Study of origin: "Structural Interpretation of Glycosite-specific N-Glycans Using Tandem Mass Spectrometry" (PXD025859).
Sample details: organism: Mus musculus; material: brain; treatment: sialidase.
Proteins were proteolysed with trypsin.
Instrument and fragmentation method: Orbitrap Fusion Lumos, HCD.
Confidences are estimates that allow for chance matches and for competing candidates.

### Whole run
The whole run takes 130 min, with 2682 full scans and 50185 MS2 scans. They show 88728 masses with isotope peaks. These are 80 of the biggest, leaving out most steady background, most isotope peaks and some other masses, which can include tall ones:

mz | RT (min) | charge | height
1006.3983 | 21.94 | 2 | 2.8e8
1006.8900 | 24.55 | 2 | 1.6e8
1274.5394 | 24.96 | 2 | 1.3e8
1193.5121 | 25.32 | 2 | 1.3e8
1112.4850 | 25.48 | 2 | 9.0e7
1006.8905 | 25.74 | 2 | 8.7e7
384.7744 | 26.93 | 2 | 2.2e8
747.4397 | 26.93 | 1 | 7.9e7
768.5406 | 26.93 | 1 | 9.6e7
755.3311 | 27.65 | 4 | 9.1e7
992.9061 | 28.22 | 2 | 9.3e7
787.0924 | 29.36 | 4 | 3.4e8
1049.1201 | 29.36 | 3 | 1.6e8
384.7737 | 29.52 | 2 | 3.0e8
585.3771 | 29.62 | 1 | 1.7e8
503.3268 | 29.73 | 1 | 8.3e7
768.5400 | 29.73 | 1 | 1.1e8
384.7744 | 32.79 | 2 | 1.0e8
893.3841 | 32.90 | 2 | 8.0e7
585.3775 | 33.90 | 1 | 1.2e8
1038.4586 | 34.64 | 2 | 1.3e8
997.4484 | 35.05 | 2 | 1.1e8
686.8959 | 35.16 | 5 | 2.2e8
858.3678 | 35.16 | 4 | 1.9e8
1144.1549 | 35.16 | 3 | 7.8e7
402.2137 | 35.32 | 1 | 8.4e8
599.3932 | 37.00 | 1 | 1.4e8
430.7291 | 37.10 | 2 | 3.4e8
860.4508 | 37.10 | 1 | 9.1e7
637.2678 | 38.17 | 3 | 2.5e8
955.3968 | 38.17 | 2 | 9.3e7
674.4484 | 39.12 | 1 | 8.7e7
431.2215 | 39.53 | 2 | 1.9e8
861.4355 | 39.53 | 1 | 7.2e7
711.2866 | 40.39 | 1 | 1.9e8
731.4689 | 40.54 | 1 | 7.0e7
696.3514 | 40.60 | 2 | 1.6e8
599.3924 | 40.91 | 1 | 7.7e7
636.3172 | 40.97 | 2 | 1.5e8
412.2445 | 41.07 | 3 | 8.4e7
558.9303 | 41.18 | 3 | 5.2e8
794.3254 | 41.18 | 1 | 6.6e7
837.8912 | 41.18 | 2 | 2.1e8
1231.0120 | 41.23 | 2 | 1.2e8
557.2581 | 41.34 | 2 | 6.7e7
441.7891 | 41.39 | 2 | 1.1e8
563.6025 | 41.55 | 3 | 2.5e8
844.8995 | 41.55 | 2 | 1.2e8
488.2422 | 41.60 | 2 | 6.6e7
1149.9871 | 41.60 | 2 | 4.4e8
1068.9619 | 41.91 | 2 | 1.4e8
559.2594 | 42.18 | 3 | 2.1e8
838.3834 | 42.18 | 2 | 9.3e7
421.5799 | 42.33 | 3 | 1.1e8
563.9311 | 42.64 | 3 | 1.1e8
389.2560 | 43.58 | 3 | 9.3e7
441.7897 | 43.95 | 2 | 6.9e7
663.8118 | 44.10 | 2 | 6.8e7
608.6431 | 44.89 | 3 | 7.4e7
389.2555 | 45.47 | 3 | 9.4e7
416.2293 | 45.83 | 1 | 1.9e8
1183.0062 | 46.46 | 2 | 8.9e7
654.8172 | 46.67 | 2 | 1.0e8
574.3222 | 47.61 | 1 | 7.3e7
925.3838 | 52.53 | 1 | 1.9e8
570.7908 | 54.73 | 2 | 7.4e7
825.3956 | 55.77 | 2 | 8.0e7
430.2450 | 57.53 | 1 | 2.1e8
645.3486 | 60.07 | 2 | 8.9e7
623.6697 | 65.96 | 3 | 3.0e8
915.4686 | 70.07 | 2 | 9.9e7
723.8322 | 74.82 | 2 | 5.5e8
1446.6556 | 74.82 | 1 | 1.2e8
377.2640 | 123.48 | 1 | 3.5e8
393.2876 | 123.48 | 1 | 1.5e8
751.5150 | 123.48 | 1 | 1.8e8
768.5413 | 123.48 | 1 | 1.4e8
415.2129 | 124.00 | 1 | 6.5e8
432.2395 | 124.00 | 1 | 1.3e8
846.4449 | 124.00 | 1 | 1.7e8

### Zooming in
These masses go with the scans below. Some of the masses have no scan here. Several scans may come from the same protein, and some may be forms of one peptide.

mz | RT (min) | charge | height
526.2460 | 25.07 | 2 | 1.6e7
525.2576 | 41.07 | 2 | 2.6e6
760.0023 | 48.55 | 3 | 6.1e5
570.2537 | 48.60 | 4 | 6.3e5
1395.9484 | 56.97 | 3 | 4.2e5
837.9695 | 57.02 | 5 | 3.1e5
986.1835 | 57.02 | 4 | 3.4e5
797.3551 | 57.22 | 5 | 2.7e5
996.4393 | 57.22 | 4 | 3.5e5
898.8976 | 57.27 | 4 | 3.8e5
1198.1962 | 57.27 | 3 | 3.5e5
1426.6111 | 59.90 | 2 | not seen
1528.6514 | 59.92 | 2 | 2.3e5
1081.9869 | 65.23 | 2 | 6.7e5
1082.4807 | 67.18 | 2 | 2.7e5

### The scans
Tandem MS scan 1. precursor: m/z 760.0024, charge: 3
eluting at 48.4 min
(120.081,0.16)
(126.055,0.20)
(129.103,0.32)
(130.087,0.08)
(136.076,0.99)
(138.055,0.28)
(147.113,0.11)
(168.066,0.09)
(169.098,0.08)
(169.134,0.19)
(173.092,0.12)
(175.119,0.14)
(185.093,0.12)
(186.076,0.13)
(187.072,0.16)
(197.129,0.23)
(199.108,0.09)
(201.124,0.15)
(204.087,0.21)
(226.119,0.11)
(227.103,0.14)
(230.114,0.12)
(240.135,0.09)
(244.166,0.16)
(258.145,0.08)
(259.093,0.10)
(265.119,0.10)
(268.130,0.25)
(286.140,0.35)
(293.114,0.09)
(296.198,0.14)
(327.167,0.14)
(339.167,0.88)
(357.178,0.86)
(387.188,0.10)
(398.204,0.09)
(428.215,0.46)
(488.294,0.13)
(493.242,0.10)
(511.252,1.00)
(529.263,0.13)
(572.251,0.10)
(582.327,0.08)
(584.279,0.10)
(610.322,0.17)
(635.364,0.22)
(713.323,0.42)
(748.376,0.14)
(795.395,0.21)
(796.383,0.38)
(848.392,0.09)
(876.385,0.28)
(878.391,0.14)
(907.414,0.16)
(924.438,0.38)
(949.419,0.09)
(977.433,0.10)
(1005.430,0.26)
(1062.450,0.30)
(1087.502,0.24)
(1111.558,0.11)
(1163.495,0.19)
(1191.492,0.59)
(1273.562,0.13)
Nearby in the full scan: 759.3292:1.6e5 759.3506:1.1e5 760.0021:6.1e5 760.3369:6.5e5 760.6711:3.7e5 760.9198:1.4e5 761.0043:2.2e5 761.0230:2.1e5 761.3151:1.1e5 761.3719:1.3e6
Hits:
1. SGGRPEEYEGEYQ[+0.9840]C[+57.0215]FARNK - 0.98
Source protein: Neurofascin (Nfasc, Q810U3)
Peak annotations:
ion	m/z
imm(F)	120.081
y1-H2O	129.103
y1-NH3	130.087
imm(Y)	136.076
y1	147.113
y6 2+	398.204
y4	488.294
b6	584.279
y5	635.364
b7	713.323
y6	795.395
a8	848.392
b8	876.385
y7-NH3	907.414
y7	924.438
a9	977.433
b9	1005.430
b10	1062.450
y8	1087.502
a11	1163.495
b11	1191.492
y10	1273.562

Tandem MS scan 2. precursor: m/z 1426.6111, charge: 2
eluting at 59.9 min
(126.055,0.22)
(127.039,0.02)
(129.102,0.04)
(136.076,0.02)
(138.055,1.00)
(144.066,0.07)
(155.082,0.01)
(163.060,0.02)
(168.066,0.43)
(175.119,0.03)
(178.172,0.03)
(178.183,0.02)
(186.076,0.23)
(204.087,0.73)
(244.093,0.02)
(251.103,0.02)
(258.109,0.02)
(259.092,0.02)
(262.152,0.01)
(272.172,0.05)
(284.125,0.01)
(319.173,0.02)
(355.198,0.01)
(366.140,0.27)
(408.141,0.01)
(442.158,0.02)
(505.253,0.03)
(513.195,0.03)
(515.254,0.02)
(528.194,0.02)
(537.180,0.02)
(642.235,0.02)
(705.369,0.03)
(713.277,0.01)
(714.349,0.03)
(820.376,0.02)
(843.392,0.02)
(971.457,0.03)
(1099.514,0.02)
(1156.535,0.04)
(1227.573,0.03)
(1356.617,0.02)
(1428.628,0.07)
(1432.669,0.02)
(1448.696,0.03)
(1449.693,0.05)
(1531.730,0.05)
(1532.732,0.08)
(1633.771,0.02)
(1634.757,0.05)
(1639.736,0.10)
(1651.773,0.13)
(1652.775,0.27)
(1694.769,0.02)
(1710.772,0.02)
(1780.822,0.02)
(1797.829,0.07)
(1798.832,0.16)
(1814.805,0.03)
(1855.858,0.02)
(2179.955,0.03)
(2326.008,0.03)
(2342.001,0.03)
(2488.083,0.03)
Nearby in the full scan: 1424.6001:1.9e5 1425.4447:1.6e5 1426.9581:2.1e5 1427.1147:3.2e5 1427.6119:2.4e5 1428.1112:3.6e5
Hits:
1. ETWNN[+1403.5073]VTVWGSR - 0.90
Source protein: Neurofascin (Nfasc, Q810U3)
Peak annotations:
ion	m/z
ox HexNAc fragment	138.055
ox HexNAc fragment	144.066
ox HexNAc-2H2O	168.066
y1	175.119
ox HexNAc-H2O	186.076
ox HexNAc	204.087
y2	262.152
y3	319.173
ox HexHexNAc	366.140
y4	505.253
ox Hex2HexNAc	528.194
y6	705.369
Y0	1448.696
Y0 13C	1449.693
Y1	1651.773
Y1+Fuc	1797.829

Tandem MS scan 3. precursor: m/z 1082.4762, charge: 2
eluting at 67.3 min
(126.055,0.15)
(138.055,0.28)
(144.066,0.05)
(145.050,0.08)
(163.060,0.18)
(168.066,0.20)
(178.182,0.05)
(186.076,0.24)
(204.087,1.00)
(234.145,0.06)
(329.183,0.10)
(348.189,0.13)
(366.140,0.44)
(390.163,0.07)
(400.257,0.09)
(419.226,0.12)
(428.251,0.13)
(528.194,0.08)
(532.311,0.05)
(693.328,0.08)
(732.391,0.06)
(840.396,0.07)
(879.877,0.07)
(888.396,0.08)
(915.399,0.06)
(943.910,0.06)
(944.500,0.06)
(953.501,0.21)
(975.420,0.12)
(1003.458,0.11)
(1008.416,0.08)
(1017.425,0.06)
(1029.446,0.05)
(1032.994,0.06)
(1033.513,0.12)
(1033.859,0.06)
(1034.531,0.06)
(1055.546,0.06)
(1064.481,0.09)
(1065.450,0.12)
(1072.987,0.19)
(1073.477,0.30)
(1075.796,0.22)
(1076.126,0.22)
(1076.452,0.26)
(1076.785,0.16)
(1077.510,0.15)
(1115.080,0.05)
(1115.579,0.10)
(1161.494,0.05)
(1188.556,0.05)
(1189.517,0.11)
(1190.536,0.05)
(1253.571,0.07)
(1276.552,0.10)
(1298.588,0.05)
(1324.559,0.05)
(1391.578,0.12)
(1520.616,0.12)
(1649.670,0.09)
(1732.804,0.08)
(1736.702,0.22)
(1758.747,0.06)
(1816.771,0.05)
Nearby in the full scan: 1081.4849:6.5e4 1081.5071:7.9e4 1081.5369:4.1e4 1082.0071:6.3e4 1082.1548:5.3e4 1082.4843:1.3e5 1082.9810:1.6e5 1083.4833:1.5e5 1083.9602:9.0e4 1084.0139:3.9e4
Hits: not identified

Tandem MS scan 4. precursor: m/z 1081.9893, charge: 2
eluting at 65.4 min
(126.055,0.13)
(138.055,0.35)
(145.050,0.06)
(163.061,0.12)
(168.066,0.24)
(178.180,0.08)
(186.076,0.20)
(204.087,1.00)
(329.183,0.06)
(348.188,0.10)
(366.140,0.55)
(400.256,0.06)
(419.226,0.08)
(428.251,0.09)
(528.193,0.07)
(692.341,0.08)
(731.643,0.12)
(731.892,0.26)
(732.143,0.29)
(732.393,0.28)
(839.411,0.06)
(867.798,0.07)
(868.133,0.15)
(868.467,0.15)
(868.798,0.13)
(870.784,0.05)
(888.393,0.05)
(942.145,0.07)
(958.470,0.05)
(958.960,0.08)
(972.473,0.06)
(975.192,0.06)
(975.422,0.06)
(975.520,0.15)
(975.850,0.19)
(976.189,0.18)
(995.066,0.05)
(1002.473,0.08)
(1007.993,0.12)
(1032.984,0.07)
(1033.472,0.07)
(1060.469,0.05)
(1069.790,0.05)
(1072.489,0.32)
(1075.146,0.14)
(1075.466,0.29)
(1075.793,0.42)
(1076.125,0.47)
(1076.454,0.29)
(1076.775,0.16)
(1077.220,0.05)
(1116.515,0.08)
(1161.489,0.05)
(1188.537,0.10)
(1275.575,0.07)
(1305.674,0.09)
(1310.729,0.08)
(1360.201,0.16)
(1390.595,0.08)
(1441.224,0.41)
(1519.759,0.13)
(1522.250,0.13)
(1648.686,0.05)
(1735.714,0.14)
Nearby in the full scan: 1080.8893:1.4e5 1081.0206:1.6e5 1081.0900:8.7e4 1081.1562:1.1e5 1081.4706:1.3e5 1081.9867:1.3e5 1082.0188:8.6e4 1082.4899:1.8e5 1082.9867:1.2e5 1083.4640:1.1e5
Hits:
1. ITNVSEEDSGEYFC[+57.0215]LASNK - 0.90
Source protein: Neurofascin (Nfasc, Q810U3)
Peak annotations:
ion	m/z
b3	329.183
y3	348.188
a4	400.256
y4	419.226
b4	428.251
y6	692.341
y7	839.411
b8	888.393
b9	975.422
y8	1002.473
b11	1161.489
y10	1188.537
y11	1275.575
y12	1390.595
y14	1648.686
y15	1735.714

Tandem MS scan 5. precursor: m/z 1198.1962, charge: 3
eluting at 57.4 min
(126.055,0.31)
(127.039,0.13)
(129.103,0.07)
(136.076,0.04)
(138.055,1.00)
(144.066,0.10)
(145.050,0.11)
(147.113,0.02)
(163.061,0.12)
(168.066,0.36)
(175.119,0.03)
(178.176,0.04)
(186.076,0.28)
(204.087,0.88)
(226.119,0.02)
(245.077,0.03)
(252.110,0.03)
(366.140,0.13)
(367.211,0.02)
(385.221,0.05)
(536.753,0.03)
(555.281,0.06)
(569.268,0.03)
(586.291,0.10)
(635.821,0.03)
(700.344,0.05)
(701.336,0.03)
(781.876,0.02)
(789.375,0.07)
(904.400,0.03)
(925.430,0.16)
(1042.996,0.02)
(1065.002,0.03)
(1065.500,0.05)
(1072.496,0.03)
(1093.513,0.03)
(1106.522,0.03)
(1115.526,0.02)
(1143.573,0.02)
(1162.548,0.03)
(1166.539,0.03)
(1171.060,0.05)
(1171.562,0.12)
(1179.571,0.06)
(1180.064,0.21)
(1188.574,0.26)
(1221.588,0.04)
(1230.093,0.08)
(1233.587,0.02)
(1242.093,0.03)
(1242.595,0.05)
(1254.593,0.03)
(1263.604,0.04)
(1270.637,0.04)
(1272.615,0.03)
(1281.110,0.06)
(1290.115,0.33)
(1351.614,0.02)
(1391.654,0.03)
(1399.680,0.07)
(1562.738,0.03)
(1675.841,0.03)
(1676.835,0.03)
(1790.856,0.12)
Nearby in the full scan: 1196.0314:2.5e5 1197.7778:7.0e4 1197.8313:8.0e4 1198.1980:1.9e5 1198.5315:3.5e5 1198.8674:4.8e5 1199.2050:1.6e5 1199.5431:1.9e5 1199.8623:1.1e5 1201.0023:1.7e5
Hits:
1. HNFRPGTDFVVEYIDSN[+1216.4229]HTK - 0.90
Source protein: Neurofascin (Nfasc, Q810U3)
Peak annotations:
ion	m/z
y1-H2O	129.103
imm(Y)	136.076
ox HexNAc fragment	138.055
ox HexNAc fragment	144.066
y1	147.113
ox HexNAc-2H2O	168.066
ox HexNAc-H2O	186.076
ox HexNAc	204.087
b2	252.110
ox HexHexNAc	366.140
y3-H2O	367.211
y3	385.221
b9 2+	536.753
b4	555.281
y5-NH3	569.268
y5	586.291
b11 2+	635.821
b12 2+	700.344
b13 2+	781.876
b8	925.430
b18 2+	1065.002
b18 2+ 13C	1065.500
b9	1072.496
y9	1106.522
b19 2+	1115.526
a10	1143.573
b10	1171.562
b11	1270.637
Y1 2+	1290.115
Y2 2+	1391.654
b12	1399.680
b13	1562.738
b14	1675.841
b14 13C	1676.835
b15	1790.856

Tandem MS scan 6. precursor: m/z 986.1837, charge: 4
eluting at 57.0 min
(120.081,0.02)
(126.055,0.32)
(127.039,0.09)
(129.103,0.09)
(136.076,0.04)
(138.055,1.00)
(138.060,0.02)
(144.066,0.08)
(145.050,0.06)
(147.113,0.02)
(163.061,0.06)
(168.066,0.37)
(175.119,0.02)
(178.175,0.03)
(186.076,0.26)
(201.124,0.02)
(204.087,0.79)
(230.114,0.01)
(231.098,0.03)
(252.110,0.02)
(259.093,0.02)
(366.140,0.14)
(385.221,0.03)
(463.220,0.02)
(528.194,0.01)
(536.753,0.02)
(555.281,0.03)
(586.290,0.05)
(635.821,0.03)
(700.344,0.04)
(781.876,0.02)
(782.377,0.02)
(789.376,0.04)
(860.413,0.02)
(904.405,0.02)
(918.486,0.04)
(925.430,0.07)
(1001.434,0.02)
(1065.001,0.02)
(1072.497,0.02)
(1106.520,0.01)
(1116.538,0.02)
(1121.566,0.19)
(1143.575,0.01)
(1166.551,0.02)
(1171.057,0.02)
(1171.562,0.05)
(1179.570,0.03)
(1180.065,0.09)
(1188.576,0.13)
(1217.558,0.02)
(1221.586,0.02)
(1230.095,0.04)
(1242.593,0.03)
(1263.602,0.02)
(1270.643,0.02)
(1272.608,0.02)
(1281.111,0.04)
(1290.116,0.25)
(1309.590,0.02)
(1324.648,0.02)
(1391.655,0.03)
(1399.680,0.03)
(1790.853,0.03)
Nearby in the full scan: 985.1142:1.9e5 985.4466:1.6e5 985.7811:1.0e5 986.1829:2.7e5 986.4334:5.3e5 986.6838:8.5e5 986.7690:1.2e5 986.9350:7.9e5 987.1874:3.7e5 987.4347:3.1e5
Hits:
1. HNFRPGTDFVVEYIDSNHTK, glycosylated (about 1566 Da of glycan, composition uncertain) - 0.90
Source protein: Neurofascin (Nfasc, Q810U3)
Peak annotations:
ion	m/z
imm(F)	120.081
y1-H2O	129.103
imm(Y)	136.076
ox HexNAc fragment	138.055
ox HexNAc fragment	144.066
y1	147.113
ox HexNAc-2H2O	168.066
ox HexNAc-H2O	186.076
ox HexNAc	204.087
b2	252.110
ox HexHexNAc	366.140
y3	385.221
b8 2+	463.220
ox Hex2HexNAc	528.194
b9 2+	536.753
b4	555.281
y5	586.290
b11 2+	635.821
b12 2+	700.344
b13 2+	781.876
b13 2+ 13C	782.377
Y1 3+	860.413
b8	925.430
b18 2+	1065.001
b9	1072.497
y9	1106.520
a10	1143.575
b10	1171.562
b11	1270.643
Y1 2+	1290.116
Y2 2+	1391.655
b12	1399.680
b15	1790.853

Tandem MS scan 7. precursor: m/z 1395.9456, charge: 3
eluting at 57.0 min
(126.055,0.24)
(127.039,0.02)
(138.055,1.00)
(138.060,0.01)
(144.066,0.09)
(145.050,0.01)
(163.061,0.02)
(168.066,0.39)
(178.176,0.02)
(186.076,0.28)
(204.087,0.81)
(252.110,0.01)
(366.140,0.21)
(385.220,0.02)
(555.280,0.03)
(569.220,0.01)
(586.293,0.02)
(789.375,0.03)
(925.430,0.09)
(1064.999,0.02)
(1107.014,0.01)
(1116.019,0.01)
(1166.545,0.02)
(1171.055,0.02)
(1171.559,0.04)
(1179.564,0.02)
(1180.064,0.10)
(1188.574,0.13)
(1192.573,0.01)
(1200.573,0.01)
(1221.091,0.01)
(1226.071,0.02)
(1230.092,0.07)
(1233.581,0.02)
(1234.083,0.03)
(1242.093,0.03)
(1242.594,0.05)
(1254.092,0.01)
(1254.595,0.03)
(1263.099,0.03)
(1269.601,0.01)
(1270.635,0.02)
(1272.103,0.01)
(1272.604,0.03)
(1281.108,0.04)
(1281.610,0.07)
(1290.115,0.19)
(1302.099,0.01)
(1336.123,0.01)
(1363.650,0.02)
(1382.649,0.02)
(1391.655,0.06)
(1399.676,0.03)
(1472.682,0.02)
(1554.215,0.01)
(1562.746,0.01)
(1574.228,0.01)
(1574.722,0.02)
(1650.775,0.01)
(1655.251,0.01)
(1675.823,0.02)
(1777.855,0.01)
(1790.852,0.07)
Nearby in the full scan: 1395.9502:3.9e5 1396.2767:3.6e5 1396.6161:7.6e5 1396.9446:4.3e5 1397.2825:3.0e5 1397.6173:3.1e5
Hits:
1. HNFRPGTDFVVEYIDSNHTK with an N-glycan of about 1810 Da, composition not settled - 0.90
Source protein: Neurofascin (Nfasc, Q810U3)
Peak annotations:
ion	m/z
ox HexNAc fragment	138.055
ox HexNAc fragment	144.066
ox HexNAc-2H2O	168.066
ox HexNAc-H2O	186.076
ox HexNAc	204.087
b2	252.110
ox HexHexNAc	366.140
y3	385.220
b4	555.280
y5	586.293
b8	925.430
b18 2+	1064.999
b19-NH3 2+	1107.014
b10	1171.559
b11	1270.635
Y1 2+	1290.115
b12-NH3	1382.649
Y2 2+	1391.655
b12	1399.676
Y3 2+	1472.682
b13	1562.746
y14-NH3	1650.775
b14	1675.823
b15	1790.852

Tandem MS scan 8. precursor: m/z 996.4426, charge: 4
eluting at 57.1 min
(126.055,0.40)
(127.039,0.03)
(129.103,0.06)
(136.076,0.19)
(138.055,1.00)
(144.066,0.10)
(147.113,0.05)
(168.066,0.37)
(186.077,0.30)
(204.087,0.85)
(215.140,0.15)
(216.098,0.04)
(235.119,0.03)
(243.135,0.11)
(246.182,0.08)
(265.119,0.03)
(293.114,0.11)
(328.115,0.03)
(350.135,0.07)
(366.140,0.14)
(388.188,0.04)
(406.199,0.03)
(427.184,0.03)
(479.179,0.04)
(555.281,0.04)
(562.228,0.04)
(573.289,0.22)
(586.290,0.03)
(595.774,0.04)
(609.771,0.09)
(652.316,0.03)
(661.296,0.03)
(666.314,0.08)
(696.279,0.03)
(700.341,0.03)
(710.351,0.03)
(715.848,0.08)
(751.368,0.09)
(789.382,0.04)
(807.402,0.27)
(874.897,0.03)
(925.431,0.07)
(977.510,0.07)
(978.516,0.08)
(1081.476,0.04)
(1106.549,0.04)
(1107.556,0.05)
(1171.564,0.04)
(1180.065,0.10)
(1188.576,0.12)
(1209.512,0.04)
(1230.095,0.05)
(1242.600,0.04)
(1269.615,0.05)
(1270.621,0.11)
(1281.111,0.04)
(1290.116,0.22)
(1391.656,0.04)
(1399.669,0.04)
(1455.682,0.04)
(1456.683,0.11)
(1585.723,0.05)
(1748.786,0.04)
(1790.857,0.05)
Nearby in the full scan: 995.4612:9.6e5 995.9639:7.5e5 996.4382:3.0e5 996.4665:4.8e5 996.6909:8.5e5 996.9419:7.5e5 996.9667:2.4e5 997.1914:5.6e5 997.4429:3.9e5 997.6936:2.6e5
Hits:
1. HNFRPGTDFVVEYIDSNHTK, glycosylated (about 1607 Da of glycan, composition uncertain) - 0.90
Source protein: Neurofascin (Nfasc, Q810U3)
Peak annotations:
ion	m/z
y1-H2O	129.103
imm(Y)	136.076
ox HexNAc fragment	138.055
ox HexNAc fragment	144.066
y1	147.113
ox HexNAc-2H2O	168.066
ox HexNAc-H2O	186.077
ox HexNAc	204.087
internal-EY-CO	265.119
internal-EY	293.114
ox HexHexNAc	366.140
internal-EYI-H2O	388.188
internal-EYI	406.199
b4	555.281
y5	586.290
b12 2+	700.341
b8	925.431
b10	1171.564
y10-NH3	1188.576
b11	1270.621
Y1 2+	1290.116
Y2 2+	1391.656
b12	1399.669
b15	1790.857

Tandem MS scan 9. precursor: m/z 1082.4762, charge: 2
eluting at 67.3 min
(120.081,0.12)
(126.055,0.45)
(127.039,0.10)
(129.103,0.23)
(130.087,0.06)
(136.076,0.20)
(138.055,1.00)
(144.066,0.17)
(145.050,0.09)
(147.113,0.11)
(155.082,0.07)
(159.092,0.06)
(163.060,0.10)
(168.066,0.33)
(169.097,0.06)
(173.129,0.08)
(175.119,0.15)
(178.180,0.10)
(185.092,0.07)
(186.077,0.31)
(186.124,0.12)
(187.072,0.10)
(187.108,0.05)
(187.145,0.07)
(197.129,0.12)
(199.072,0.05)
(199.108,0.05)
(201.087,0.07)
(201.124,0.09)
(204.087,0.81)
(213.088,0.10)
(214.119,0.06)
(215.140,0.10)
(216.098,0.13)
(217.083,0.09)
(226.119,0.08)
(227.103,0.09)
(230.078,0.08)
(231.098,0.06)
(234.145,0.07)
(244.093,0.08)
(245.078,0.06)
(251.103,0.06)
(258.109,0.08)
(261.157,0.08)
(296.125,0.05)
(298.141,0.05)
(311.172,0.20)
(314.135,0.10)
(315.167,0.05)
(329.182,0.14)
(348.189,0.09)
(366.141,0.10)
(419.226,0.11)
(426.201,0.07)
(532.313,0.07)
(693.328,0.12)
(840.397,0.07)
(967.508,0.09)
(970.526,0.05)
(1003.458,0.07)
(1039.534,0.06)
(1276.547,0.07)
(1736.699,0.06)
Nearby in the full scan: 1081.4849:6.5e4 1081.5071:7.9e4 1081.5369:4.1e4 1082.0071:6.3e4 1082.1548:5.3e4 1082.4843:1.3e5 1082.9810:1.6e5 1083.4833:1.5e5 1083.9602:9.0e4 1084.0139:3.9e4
Hits: no reliable match

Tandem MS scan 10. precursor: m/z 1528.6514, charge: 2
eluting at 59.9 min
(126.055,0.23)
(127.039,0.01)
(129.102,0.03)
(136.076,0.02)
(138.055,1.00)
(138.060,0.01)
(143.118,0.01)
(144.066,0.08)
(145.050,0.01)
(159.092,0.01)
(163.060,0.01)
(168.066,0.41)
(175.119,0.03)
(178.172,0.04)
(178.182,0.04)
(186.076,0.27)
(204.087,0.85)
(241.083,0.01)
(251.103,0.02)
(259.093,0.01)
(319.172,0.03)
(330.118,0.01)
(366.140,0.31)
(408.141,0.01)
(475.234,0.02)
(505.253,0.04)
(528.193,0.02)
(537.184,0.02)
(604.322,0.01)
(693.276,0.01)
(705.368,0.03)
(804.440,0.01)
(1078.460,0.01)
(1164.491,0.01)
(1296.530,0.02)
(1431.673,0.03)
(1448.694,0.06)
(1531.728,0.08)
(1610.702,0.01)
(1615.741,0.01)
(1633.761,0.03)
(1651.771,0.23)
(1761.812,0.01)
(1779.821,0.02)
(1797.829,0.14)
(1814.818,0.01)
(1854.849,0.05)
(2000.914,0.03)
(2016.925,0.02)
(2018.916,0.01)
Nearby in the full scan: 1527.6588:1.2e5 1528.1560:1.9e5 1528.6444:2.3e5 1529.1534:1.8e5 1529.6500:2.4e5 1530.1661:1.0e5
Hits:
1. ETWNN[+1606.5867]VTVWGSR isolated at M+1 - 0.90
Source protein: Neurofascin (Nfasc, Q810U3)
Peak annotations:
ion	m/z
ox HexNAc fragment	138.055
ox HexNAc fragment	144.066
imm(W)	159.092
ox HexNAc-2H2O	168.066
y1	175.119
ox HexNAc-H2O	186.076
ox HexNAc	204.087
y3	319.172
ox HexHexNAc	366.140
y4	505.253
ox Hex2HexNAc	528.193
y5	604.322
y6	705.368
y7	804.440
Y0	1448.694
Y1	1651.771
Y1+Fuc	1797.829
Y2	1854.849
Y2+Fuc	2000.914

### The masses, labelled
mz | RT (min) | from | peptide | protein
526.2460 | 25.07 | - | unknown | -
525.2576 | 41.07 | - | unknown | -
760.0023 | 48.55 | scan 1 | SGGRPEEYEGEYQ[+0.9840]C[+57.0215]FARNK | Nfasc
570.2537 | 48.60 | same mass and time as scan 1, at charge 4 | SGGRPEEYEGEYQ[+0.9840]C[+57.0215]FARNK | Nfasc
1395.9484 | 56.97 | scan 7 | HNFRPGTDFVVEYIDSNHTK with an N-glycan of about 1810 Da, composition not settled | Nfasc
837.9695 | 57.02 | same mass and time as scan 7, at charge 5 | HNFRPGTDFVVEYIDSNHTK, glycosylated (about 1810 Da of glycan, composition uncertain) | Nfasc
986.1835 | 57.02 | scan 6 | HNFRPGTDFVVEYIDSNHTK with an N-glycan of about 1566 Da, composition not settled | Nfasc
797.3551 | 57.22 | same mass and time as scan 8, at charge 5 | HNFRPGTDFVVEYIDSNHTK carrying about 1607 Da of N-glycan of unsettled composition | Nfasc
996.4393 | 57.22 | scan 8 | HNFRPGTDFVVEYIDSNHTK, glycosylated (about 1607 Da of glycan, composition uncertain) | Nfasc
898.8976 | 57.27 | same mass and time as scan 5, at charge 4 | HNFRPGTDFVVEYIDSN[+1216.4229]HTK | Nfasc
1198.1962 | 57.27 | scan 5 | HNFRPGTDFVVEYIDSN[+1216.4229]HTK | Nfasc
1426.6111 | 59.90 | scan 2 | ETWNN[+1403.5073]VTVWGSR | Nfasc
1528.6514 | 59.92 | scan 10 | ETWNN[+1606.5867]VTVWGSR isolated at M+1 | Nfasc
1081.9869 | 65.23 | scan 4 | ITNVSEEDSGEYFC[+57.0215]LASNK | Nfasc
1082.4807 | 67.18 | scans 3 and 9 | unknown | -

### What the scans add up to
- Scans 1, 2, 4, 5, 6, 7, 8 and 10: 4 peptides of Neurofascin (Nfasc, Q810U3). These scans cover residues 105-123, 303-321, 774-785 and 1031-1050 of its 1240 residues.